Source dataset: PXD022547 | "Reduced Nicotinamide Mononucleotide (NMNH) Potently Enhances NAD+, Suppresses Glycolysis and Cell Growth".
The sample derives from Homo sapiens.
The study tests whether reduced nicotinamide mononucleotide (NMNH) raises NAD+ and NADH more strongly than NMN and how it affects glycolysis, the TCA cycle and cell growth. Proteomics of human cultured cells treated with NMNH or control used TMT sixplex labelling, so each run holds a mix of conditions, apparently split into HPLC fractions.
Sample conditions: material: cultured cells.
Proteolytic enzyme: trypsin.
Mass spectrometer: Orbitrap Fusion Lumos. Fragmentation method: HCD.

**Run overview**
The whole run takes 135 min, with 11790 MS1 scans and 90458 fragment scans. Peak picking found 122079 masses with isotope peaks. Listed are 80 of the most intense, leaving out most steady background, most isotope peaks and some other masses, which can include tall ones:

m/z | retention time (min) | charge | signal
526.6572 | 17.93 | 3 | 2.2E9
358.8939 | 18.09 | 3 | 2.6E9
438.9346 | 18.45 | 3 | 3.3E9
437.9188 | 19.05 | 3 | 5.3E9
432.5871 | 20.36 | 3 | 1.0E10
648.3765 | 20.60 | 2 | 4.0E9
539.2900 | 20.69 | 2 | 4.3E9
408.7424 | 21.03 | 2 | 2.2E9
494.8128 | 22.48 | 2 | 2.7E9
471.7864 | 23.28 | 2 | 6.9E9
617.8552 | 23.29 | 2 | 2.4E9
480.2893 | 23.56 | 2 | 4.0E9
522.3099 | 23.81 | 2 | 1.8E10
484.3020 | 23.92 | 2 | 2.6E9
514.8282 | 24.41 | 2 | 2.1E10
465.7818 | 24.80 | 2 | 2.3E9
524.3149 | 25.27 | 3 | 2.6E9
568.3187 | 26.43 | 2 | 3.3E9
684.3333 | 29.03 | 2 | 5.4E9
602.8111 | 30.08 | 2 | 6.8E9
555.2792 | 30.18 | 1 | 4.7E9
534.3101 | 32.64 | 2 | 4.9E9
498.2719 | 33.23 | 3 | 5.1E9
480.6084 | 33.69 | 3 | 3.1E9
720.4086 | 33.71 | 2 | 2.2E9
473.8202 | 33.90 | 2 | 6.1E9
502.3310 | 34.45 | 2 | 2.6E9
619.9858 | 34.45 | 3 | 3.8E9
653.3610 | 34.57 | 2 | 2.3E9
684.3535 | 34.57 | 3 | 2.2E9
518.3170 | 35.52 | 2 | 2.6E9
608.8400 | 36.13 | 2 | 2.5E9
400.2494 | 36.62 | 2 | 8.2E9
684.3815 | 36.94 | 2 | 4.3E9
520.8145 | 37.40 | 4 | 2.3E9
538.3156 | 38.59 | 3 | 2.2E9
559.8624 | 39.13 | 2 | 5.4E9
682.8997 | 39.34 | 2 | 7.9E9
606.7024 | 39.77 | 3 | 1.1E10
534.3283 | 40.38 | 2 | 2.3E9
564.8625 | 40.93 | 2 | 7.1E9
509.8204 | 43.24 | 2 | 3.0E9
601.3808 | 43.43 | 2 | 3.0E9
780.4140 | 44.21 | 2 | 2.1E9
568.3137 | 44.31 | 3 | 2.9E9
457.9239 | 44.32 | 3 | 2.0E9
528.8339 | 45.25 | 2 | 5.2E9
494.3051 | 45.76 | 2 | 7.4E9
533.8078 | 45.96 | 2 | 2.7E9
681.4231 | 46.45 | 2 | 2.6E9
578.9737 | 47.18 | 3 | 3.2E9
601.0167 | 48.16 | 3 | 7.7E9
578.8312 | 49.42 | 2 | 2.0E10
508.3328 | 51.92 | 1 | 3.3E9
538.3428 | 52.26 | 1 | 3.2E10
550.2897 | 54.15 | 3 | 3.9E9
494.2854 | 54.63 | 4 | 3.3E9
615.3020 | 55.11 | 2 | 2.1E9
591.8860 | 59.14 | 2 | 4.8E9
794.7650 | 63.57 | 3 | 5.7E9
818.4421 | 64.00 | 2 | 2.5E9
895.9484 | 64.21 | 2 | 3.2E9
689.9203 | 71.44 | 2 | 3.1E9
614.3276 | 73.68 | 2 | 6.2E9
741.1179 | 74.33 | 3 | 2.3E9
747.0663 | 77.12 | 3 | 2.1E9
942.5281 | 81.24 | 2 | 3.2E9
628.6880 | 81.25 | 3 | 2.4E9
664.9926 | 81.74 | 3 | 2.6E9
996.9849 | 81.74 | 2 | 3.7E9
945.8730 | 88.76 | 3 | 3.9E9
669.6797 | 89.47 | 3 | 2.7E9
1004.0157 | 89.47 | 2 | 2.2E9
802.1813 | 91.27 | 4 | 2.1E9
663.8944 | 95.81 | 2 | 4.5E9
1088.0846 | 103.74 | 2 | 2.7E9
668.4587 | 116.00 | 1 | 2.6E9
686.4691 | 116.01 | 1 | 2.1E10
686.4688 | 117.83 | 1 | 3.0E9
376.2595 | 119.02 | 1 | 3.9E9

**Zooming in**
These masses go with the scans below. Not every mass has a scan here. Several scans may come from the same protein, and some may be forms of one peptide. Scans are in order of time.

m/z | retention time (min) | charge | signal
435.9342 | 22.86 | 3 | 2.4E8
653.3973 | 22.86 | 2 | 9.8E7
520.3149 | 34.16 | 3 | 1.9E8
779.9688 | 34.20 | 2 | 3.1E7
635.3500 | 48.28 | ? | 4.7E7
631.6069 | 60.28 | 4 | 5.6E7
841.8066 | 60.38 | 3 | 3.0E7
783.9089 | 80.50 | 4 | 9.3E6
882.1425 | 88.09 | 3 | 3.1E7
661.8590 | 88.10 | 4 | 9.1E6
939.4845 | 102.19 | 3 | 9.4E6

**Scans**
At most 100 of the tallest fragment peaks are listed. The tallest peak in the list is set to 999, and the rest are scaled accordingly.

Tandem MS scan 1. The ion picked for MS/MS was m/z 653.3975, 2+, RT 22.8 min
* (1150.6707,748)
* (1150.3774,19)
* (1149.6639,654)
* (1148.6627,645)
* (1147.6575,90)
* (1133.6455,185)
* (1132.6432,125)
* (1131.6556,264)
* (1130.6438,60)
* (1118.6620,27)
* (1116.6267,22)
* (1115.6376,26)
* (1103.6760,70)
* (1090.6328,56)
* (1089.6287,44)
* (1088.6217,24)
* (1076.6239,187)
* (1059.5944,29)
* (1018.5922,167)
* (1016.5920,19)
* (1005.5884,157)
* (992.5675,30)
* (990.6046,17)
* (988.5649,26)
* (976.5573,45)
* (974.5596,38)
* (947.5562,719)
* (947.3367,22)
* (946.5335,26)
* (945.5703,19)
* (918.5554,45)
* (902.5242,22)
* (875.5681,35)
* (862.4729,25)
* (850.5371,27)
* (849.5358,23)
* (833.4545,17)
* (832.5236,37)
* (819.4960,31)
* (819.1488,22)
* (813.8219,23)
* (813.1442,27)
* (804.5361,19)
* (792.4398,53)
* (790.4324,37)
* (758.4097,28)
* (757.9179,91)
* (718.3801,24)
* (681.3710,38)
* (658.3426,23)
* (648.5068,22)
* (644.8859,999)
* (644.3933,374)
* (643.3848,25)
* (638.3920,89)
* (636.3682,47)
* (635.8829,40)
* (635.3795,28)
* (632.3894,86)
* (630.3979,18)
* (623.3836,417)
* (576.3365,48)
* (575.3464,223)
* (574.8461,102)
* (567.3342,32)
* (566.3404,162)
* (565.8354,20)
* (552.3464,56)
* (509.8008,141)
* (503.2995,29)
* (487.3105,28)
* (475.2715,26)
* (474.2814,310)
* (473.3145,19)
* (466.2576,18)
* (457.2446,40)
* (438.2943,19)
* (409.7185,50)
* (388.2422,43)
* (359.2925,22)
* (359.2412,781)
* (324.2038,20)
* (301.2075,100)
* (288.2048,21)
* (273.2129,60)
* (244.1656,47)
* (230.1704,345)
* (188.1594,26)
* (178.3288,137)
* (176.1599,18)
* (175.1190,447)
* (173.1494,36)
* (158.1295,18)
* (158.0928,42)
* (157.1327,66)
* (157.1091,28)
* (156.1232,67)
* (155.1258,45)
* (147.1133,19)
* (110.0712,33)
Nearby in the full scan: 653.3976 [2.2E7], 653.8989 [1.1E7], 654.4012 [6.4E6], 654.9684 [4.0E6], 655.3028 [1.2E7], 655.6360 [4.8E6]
Peaks accounted for: y1+ (175.1190); y2+ (288.2048); y3+ (359.2412); y6+ (918.5554); y7+ (1005.5884); y7++ (503.2995); b1+ (301.2075); b2+ (388.2422); b3+ (475.2715); b4+ (832.5236); b5+ (947.5562); b5++ (474.2814); b6+ (1018.5922); b6++ (509.8008); b7++ (566.3404); y1-H2O+ (157.1091); y1-NH3+ (158.0928); y4-NH3+ (457.2446); y7-NH3+ (988.5649); a1+ (273.2129); a4+ (804.5361); a6+ (990.6046); p-H2O++ (644.3933); p-NH3++ (644.8859); whole tag (230.1704)
Call: (tmt)-ASSK(tmt)DAIR
Est. probability: 99%

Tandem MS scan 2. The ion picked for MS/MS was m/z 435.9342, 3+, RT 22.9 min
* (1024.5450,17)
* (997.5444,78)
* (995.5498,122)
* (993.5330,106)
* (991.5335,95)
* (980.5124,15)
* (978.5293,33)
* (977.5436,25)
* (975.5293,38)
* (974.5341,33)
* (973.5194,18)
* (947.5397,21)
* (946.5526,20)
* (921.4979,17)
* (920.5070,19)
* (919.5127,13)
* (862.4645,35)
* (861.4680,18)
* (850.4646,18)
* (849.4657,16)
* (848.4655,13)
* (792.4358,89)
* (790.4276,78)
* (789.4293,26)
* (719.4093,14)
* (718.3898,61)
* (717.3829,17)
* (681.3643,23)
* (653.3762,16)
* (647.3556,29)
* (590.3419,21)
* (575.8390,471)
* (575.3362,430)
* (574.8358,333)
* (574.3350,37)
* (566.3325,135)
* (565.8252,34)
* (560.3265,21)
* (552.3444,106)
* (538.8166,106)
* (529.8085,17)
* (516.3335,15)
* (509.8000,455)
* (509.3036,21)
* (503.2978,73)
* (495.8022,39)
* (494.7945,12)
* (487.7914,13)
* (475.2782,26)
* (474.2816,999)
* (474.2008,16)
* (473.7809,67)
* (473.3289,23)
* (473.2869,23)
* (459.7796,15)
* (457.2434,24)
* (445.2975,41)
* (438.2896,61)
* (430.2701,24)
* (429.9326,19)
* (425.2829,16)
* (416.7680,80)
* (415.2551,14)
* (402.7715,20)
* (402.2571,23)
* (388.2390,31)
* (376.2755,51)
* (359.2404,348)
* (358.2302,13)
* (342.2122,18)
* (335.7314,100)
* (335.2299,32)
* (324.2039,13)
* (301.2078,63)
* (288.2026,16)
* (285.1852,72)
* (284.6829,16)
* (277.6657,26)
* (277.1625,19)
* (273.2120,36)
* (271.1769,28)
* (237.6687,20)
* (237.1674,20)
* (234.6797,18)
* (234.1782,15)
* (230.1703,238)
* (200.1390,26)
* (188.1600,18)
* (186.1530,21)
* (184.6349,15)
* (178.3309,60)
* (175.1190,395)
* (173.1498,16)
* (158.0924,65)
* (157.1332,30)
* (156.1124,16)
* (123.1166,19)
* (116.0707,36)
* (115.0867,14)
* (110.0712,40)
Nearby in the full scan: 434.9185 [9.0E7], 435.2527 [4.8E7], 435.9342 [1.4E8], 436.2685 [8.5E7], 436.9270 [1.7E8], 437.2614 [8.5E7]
The same neutral mass as scan 1, in a different charge state and at about the same time. The peaks in common include that scan's b1+, b2+, b5++, b6++, y1+, y2+, y3+ and y7++.
Peaks accounted for: y1+ (175.1190); y2+ (288.2026); y3+ (359.2404); y6++ (459.7796); y7++ (503.2978); b1+ (301.2078); b2+ (388.2390); b4++ (416.7680); b5++ (474.2816); b6++ (509.8000); y1-NH3+ (158.0924); y2-NH3+ (271.1769); y3-NH3+ (342.2122); y4-NH3+ (457.2434); a1+ (273.2120); p-H2O+++ (429.9326); internal SK(tmt) (445.2975); internal SK(tmt)D (560.3265); internal SSK(tmt)D (647.3556); whole tag (230.1703); p-H2O+++ M+1 (430.2701)
Call: (tmt)-ASSK(tmt)DAIR
Est. probability: 99%

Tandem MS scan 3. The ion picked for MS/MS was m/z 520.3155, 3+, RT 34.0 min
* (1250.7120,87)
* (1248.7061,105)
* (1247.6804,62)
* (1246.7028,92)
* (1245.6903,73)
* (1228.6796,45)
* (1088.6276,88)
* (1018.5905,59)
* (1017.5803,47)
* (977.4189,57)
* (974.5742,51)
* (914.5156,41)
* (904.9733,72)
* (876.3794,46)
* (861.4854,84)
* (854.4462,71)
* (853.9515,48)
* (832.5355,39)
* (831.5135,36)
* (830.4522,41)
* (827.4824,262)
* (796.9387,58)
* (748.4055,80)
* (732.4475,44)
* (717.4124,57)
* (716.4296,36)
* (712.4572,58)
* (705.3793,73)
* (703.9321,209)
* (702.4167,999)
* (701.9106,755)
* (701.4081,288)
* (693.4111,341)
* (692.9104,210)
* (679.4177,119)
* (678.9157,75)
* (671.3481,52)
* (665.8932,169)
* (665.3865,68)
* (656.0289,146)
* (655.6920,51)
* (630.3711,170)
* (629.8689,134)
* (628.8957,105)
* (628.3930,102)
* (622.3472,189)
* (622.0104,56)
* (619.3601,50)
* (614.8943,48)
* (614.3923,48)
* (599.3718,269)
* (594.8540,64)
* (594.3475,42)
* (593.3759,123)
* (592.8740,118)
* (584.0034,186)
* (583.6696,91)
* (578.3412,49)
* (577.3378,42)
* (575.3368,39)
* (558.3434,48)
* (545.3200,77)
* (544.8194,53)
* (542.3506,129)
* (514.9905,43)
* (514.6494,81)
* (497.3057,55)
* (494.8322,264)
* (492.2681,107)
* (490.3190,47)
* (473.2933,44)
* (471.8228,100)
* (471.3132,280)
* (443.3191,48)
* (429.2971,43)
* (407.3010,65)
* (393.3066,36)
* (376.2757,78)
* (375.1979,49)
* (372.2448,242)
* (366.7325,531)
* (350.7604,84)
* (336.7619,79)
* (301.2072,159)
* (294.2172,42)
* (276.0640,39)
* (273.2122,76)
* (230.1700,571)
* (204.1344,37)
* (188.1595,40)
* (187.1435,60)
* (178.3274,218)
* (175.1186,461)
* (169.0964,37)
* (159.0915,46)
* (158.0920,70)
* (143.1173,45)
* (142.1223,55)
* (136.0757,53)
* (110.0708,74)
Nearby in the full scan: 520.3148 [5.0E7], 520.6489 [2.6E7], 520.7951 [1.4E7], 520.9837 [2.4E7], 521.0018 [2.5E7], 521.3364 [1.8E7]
Peaks accounted for: y1+ (175.1186); y3+ (375.1979); y4++ (366.7325); y7+ (1017.5803); y8+ (1088.6276); y8++ (544.8194); y9++ (594.3475); y10++ (629.8689); b1+ (301.2072); b2+ (372.2448); b3+ (471.3132); b4+ (542.3506); b5+ (599.3718); b6+ (712.4572); b7+ (827.4824); b8++ (592.8740); b9++ (628.3930); b10++ (692.9104); y1-NH3+ (158.0920); y5-NH3+ (830.4522); a1+ (273.2122); a3+ (443.3191); internal K(tmt)AE (558.3434); whole tag (230.1700); b8++ M+1 (593.3759); b9++ M+1 (628.8957); y10++ M+1 (630.3711); b10++ M+1 (693.4111); y7+ M+1 (1018.5905)
Call: (tmt)-AAVAGLDK(tmt)AER
Est. probability: 99%

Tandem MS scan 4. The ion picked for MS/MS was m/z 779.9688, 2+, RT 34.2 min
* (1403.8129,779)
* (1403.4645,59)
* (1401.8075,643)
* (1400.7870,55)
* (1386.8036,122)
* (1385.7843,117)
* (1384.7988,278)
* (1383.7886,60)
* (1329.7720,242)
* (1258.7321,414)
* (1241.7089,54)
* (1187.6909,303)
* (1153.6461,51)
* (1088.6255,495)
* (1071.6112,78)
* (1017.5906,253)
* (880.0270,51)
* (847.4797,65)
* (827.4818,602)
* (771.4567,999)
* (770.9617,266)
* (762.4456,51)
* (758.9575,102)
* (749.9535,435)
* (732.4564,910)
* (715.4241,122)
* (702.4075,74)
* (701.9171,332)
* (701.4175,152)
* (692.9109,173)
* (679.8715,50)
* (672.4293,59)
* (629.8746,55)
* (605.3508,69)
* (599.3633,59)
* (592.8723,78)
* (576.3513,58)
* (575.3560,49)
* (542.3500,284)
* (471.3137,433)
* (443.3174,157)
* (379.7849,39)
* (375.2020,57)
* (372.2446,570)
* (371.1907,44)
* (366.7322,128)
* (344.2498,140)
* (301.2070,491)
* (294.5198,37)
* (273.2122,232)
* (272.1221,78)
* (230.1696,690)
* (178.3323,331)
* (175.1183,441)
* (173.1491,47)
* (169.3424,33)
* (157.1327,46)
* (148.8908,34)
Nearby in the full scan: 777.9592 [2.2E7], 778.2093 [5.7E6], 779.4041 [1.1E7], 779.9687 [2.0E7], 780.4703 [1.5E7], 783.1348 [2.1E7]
Same neutral mass as scan 3, at another charge and at about the same time. Recurring here: scan 3's b7+, b8++, b10++, y1+, y3+, y7+, y8+ and y10++.
Peaks accounted for: y1+ (175.1183); y3+ (375.2020); y4+ (732.4564); y5+ (847.4797); y7+ (1017.5906); y8+ (1088.6255); y9+ (1187.6909); y10+ (1258.7321); y10++ (629.8746); b1+ (301.2070); b2+ (372.2446); b3+ (471.3137); b4+ (542.3500); b5+ (599.3633); b7+ (827.4818); b8++ (592.8723); b10+ (1384.7988); b10++ (692.9109); y4-NH3+ (715.4241); y8-NH3+ (1071.6112); y10-NH3+ (1241.7089); a1+ (273.2122); a2+ (344.2498); a3+ (443.3174); p-H2O++ (770.9617); p-NH3++ (771.4567); whole tag (230.1696)
Call: (tmt)-AAVAGLDK(tmt)AER
Est. probability: 99%

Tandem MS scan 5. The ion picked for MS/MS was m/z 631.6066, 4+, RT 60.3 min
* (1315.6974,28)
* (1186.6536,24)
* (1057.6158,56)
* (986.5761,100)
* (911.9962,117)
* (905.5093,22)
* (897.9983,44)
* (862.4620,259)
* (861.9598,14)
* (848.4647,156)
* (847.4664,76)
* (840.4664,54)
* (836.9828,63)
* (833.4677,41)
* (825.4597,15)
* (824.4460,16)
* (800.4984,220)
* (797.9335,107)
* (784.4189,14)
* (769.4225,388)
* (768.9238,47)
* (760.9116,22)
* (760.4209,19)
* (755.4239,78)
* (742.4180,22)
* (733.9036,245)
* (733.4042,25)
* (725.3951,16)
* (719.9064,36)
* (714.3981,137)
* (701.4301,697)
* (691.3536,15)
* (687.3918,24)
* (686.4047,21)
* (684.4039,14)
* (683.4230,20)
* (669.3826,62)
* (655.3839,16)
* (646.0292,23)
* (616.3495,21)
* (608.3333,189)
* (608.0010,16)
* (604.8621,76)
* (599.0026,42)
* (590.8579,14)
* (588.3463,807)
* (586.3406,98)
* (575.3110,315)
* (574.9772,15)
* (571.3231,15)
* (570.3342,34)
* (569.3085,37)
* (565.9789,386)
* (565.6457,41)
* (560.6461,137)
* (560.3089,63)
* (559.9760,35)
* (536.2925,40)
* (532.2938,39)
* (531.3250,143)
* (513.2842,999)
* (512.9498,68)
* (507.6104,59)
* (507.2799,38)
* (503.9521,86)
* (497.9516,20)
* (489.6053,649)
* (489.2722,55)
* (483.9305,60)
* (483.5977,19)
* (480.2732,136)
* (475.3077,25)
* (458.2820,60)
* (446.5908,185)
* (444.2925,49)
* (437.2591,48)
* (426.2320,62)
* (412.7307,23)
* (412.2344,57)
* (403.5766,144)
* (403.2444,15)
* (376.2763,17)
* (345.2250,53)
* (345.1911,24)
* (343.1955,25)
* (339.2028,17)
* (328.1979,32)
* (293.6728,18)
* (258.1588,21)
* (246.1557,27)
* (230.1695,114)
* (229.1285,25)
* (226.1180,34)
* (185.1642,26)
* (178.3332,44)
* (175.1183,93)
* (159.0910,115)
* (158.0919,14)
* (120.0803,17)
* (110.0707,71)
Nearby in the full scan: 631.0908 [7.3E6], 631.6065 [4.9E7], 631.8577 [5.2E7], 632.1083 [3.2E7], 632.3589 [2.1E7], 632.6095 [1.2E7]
Peaks accounted for: y1+ (175.1183); y2+ (246.1557); y3+ (345.2250); y4+ (444.2925); y5+ (531.3250); y6+ (588.3463); y7+ (701.4301); y8+ (800.4984); y9+ (986.5761); y10+ (1057.6158); y11+ (1186.6536); y12+ (1315.6974); y13++ (836.9828); y14++ (905.5093); b2+ (458.2820); b3+ (586.3406); b4+ (714.3981); b5++ (426.2320); b6++ (604.8621); b6+++ (403.5766); b7++ (669.3826); b7+++ (446.5908); b8++ (733.9036); b8+++ (489.6053); b9++ (769.4225); b9+++ (513.2842); b10++ (862.4620); b10+++ (575.3110); b11++ (911.9962); b11+++ (608.3333); b12+++ (646.0292); y1-NH3+ (158.0919); y2-NH3+ (229.1285); y3-NH3+ (328.1979); y6-H2O+ (570.3342); y6-NH3+ (571.3231); y7-H2O+ (683.4230); y7-NH3+ (684.4039); b3-NH3+ (569.3085); b8-NH3++ (725.3951); b9-H2O++ (760.4209); b9-NH3++ (760.9116); a4+ (686.4047); internal GSVV (343.1955); internal K(tmt)EE (616.3495); internal K(tmt)EEA (687.3918); immonium H (110.0707); immonium W (159.0910); whole tag (230.1695)
Call: (tmt)-DIQQHK(tmt)EEAWVIGSVVAR
Est. probability: 99%

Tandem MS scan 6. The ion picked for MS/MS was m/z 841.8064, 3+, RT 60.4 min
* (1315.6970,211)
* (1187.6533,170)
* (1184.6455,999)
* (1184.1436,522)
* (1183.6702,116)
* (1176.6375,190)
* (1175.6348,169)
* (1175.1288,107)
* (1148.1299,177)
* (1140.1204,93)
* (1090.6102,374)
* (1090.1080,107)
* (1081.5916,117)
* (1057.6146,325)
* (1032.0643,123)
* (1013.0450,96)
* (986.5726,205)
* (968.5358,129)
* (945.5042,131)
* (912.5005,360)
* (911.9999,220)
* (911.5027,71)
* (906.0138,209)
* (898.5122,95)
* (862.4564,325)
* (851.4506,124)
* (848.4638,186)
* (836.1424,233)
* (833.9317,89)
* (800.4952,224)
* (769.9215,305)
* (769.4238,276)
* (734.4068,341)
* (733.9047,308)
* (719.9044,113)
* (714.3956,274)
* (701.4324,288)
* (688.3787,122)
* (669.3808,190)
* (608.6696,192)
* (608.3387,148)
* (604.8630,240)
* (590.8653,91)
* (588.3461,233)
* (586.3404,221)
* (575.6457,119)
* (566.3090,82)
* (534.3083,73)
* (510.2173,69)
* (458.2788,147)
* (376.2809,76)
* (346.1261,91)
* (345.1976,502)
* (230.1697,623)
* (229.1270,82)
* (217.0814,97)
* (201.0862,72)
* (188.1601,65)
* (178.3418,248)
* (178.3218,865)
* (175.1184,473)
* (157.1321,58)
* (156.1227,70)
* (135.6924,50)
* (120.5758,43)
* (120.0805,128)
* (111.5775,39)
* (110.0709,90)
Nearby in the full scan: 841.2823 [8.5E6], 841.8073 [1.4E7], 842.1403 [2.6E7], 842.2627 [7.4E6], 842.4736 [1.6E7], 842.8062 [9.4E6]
Same neutral mass as scan 5, at another charge and at about the same time. Shared peaks include that scan's b11++, y1+, y6+, y7+, y8+, y9+, y10+ and y12+.
Peaks accounted for: y1+ (175.1184); y6+ (588.3461); y7+ (701.4324); y8+ (800.4952); y9+ (986.5726); y10+ (1057.6146); y12+ (1315.6970); b1+ (345.1976); b2+ (458.2788); b3+ (586.3404); b4+ (714.3956); b5+ (851.4506); b6++ (604.8630); b7++ (669.3808); b8++ (733.9047); b9++ (769.4238); b10++ (862.4564); b11++ (911.9999); b12++ (968.5358); b15++ (1090.1080); b17++ (1175.1288); y2-NH3+ (229.1270); b14-NH3++ (1032.0643); b15-NH3++ (1081.5916); p-NH3+++ (836.1424); internal EA (201.0862); immonium H (110.0709); whole tag (230.1697); b8++ M+1 (734.4068); b9++ M+1 (769.9215); b11++ M+1 (912.5005); b17++ M+1 (1175.6348)
Call: (tmt)-DIQQHK(tmt)EEAWVIGSVVAR
Est. probability: 99%

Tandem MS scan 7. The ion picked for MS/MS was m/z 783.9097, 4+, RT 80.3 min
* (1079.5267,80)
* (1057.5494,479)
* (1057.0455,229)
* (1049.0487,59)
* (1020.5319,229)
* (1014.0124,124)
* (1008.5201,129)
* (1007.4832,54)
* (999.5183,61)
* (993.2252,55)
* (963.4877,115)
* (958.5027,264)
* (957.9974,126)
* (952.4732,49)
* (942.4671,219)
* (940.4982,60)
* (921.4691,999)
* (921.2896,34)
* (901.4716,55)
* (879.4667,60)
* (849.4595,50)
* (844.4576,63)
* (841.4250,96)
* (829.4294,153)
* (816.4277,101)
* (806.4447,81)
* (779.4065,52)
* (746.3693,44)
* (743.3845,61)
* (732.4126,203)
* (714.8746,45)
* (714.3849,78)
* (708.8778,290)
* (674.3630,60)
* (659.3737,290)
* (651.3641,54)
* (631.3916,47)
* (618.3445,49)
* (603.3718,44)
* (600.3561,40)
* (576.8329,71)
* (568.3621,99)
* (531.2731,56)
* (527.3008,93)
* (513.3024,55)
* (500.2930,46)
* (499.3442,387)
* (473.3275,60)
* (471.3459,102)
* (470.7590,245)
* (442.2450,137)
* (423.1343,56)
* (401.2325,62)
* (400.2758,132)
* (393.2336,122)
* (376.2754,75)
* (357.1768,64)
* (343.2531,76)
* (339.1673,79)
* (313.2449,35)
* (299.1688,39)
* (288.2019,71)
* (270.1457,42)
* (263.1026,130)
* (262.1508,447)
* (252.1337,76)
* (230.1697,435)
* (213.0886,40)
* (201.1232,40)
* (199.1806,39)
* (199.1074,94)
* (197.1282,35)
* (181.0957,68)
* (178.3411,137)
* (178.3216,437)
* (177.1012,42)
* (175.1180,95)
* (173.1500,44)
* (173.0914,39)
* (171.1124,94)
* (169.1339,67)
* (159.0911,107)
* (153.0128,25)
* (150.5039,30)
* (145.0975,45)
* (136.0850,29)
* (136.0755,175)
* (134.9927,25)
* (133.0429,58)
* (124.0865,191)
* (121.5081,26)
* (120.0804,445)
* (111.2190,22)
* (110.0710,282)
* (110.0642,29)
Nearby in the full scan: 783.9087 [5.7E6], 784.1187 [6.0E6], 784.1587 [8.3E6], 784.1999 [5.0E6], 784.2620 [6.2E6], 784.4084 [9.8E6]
Peaks accounted for: y1+ (175.1180); y2+ (262.1508); y9++ (714.3849); y11++ (829.4294); y14++ (957.9974); y15++ (1008.5201); y16++ (1057.0455); b1+ (343.2531); b2+ (400.2758); b3+ (499.3442); b4+ (659.3737); b5+ (806.4447); b6+ (921.4691); b7+ (1020.5319); y15-H2O++ (999.5183); a3+ (471.3459); p-H2O++++ (779.4065); internal PTA-H2O (252.1337); internal PTA (270.1457); internal PTAS (357.1768); internal C(cam)FD (423.1343); immonium H (110.0710); immonium F (120.0804); immonium C(cam) (133.0429); immonium W (159.0911); whole tag (230.1697); y14++ M+1 (958.5027); y16++ M+1 (1057.5494)
Call: (tmt)-LGVC(cam)FDVPTASVTEIQEK(tmt)WHDSR
Est. probability: 99%

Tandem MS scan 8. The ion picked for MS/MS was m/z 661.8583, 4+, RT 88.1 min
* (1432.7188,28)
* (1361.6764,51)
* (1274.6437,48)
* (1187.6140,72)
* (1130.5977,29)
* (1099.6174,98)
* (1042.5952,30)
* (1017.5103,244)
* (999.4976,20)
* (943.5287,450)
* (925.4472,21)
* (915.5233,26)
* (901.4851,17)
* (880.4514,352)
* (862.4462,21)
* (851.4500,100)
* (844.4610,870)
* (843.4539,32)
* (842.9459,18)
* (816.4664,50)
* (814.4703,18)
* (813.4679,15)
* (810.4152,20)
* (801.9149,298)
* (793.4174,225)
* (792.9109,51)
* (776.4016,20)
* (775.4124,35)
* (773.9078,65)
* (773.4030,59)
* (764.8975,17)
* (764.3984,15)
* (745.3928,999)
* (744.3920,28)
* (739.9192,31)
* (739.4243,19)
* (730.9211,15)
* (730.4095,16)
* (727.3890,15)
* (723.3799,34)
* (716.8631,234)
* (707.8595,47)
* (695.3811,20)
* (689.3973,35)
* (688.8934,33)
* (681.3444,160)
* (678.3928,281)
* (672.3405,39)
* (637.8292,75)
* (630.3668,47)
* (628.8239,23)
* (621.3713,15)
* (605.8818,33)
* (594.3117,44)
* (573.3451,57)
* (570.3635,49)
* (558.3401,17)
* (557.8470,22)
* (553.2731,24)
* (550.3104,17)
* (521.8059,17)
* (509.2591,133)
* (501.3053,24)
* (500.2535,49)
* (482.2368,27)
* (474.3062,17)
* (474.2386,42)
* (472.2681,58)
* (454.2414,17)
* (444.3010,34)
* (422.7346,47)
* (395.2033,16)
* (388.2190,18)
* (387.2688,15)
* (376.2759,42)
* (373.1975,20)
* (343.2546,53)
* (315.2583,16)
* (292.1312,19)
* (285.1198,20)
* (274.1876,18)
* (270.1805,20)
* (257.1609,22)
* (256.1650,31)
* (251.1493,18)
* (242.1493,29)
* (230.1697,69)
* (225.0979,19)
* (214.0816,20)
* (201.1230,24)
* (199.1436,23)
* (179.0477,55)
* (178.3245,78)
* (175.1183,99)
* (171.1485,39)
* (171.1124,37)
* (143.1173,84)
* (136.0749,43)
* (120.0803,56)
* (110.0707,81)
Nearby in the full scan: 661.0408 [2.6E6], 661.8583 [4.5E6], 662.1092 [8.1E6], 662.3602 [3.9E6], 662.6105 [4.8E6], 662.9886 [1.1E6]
Peaks accounted for: y1+ (175.1183); y2+ (274.1876); y3+ (387.2688); y4+ (474.3062); y5+ (621.3713); y6+ (678.3928); y7+ (793.4174); y8+ (880.4514); y9+ (1017.5103); y9++ (509.2591); y10+ (1130.5977); y11+ (1187.6140); y11++ (594.3117); y12+ (1274.6437); y12++ (637.8292); y13+ (1361.6764); y13++ (681.3444); y14+ (1432.7188); y14++ (716.8631); y15++ (773.4030); y16++ (801.9149); y17++ (851.4500); b1+ (343.2546); b2+ (444.3010); b3+ (573.3451); b4+ (630.3668); b5+ (745.3928); b6+ (844.4610); b7+ (943.5287); b8+ (1042.5952); b9+ (1099.6174); y2-NH3+ (257.1609); y7-H2O+ (775.4124); y7-NH3+ (776.4016); y8-H2O+ (862.4462); y9-H2O+ (999.4976); y9-H2O++ (500.2535); y12-H2O++ (628.8239); y13-H2O++ (672.3405); y14-H2O++ (707.8595); y15-H2O++ (764.3984); y15-NH3++ (764.8975); y16-H2O++ (792.9109); b5-H2O+ (727.3890); a1+ (315.2583); a6+ (816.4664); internal GI-CO (143.1173); internal GI (171.1124); internal VV-CO (171.1485); internal VV (199.1436); internal SL (201.1230); internal HS (225.0979); internal GIA (242.1493); internal LH (251.1493); internal VVG (256.1650); internal VGI (270.1805); internal GFS (292.1312); internal SGLH (395.2033); immonium H (110.0707); immonium F (120.0803); whole tag (230.1697); y15++ M+1 (773.9078)
Call: (tmt)-ITEGDVVVGIASSGLHSN(deam)GFSLVR
Est. probability: 99%

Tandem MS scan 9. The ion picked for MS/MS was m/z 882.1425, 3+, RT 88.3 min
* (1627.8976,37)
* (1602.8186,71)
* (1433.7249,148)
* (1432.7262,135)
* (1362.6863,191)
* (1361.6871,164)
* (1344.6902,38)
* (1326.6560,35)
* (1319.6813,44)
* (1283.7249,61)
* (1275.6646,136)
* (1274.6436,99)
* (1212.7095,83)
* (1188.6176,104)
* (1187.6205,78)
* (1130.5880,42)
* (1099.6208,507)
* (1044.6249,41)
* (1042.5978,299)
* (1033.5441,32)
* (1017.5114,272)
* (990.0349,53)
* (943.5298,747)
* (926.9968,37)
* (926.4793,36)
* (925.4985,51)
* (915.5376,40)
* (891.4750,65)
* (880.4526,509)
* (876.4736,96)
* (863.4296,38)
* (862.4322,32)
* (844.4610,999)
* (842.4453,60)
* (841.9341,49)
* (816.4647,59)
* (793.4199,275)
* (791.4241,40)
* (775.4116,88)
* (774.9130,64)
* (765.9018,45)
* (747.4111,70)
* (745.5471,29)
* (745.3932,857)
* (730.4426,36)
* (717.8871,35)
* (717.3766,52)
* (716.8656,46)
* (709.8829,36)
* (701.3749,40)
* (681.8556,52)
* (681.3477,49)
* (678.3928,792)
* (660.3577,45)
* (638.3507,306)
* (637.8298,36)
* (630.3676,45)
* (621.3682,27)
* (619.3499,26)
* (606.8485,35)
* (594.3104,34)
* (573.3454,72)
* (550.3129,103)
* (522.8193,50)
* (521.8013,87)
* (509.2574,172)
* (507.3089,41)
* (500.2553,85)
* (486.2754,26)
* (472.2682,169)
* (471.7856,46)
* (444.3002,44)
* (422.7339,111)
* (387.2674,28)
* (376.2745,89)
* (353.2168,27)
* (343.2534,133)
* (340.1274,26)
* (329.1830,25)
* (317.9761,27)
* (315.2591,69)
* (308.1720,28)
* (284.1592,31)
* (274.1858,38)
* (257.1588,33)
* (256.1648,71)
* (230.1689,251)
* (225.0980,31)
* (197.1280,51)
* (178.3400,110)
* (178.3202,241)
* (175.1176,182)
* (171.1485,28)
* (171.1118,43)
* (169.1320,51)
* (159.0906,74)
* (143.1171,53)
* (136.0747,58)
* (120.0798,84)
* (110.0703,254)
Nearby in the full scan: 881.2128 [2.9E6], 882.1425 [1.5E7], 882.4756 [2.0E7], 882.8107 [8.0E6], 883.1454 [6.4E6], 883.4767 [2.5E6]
The same neutral mass as scan 8, in a different charge state and at about the same time. The peaks in common include that scan's y11+, y11++, y12+, y12++, y13+, y13++, y14+ and y14++.
Peaks accounted for: y1+ (175.1176); y2+ (274.1858); y3+ (387.2674); y5+ (621.3682); y6+ (678.3928); y7+ (793.4199); y8+ (880.4526); y9+ (1017.5114); y9++ (509.2574); y10+ (1130.5880); y11+ (1187.6205); y11++ (594.3104); y12+ (1274.6436); y12++ (637.8298); y13+ (1361.6871); y13++ (681.3477); y14+ (1432.7262); y14++ (716.8656); y16+ (1602.8186); b1+ (343.2534); b2+ (444.3002); b3+ (573.3454); b4+ (630.3676); b5+ (745.3932); b6+ (844.4610); b7+ (943.5298); b8+ (1042.5978); b9+ (1099.6208); b10+ (1212.7095); b11+ (1283.7249); b15+ (1627.8976); y2-NH3+ (257.1588); y7-H2O+ (775.4116); y8-H2O+ (862.4322); y8-NH3+ (863.4296); y9-H2O++ (500.2553); y17-H2O++ (842.4453); a1+ (315.2591); a6+ (816.4647); a7+ (915.5376); p-NH3+++ (876.4736); internal GI-CO (143.1171); internal GI (171.1118); internal HS (225.0980); internal VVG (256.1648); internal GLH (308.1720); internal GIAS (329.1830); internal HSN(deam) (340.1274); immonium H (110.0703); immonium F (120.0798); whole tag (230.1689); y13++ M+1 (681.8556); y11+ M+1 (1188.6176); y13+ M+1 (1362.6863); y14+ M+1 (1433.7249)
Call: (tmt)-ITEGDVVVGIASSGLHSN(deam)GFSLVR
Est. probability: 99%

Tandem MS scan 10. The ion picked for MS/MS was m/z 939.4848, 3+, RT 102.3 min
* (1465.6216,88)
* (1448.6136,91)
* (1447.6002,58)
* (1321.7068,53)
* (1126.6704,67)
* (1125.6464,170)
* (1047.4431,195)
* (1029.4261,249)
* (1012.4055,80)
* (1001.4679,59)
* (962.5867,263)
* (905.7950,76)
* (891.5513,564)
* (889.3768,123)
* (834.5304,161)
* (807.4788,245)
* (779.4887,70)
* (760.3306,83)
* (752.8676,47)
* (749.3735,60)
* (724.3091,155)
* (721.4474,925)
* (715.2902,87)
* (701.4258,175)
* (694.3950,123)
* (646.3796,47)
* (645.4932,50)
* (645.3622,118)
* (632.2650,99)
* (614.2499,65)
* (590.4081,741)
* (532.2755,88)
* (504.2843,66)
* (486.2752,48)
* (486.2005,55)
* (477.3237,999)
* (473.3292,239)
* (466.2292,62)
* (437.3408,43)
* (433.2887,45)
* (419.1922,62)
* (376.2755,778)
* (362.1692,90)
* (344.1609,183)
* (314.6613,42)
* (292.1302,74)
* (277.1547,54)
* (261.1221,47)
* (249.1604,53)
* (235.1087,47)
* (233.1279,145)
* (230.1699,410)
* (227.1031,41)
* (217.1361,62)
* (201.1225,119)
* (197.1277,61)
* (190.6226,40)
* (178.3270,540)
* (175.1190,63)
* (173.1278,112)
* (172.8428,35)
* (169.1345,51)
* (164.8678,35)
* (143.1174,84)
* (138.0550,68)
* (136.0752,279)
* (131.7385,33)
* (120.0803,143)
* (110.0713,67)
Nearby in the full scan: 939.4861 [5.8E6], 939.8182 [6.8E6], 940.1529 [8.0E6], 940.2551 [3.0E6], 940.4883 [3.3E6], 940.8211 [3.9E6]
Peaks accounted for: y1+ (376.2755); y2+ (477.3237); y3+ (590.4081); y4+ (721.4474); y5+ (834.5304); y6+ (891.5513); y7+ (962.5867); y8+ (1125.6464); y23+++ (905.7950); b2+ (201.1225); b6+ (632.2650); b7+ (760.3306); b8+ (889.3768); b10+ (1047.4431); b14+ (1465.6216); b5-H2O+ (486.2005); b6-H2O+ (614.2499); b10-H2O+ (1029.4261); b14-H2O+ (1447.6002); b14-NH3+ (1448.6136); a2+ (173.1278); internal PY-CO (233.1279); internal YA (235.1087); internal LY-CO (249.1604); internal PY (261.1221); internal LY (277.1547); internal YAG (292.1302); internal TPY-H2O (344.1609); internal TPY (362.1692); internal GTPY (419.1922); internal PYTGI (532.2755); internal PYTGIL (645.3622); immonium Y (136.0752); whole tag (230.1699)
Call: TVDGMQQEGTPYTGILYAGIMLTK(tmt)
Est. probability: 99%

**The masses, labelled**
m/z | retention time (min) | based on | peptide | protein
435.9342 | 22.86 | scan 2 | (tmt)-ASSK(tmt)DAIR | DDX21
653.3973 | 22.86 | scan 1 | (tmt)-ASSK(tmt)DAIR | DDX21
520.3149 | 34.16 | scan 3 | (tmt)-AAVAGLDK(tmt)AER | GART
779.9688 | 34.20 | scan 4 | (tmt)-AAVAGLDK(tmt)AER | GART
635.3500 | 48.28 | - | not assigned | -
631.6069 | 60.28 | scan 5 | (tmt)-DIQQHK(tmt)EEAWVIGSVVAR | GART
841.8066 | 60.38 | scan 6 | (tmt)-DIQQHK(tmt)EEAWVIGSVVAR | GART
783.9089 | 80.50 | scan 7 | (tmt)-LGVC(cam)FDVPTASVTEIQEK(tmt)WHDSR | DDX21
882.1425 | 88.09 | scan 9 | (tmt)-ITEGDVVVGIASSGLHSN(deam)GFSLVR | GART
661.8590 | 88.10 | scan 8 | (tmt)-ITEGDVVVGIASSGLHSN(deam)GFSLVR | GART
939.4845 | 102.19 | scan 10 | TVDGMQQEGTPYTGILYAGIMLTK(tmt) | GART

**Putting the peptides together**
- Scans 1, 2 and 7: 2 peptides of Nucleolar RNA helicase 2 (DDX21, Q9NR30). These scans cover residues 574-581 and 679-701 of its 783 residues.
- Scans 3, 4, 5, 6, 8, 9 and 10: 4 peptides of Trifunctional purine biosynthetic protein adenosine-3 (GART, P22102). These scans cover residues 258-281, 605-628, 752-769 and 845-855 of its 1010 residues.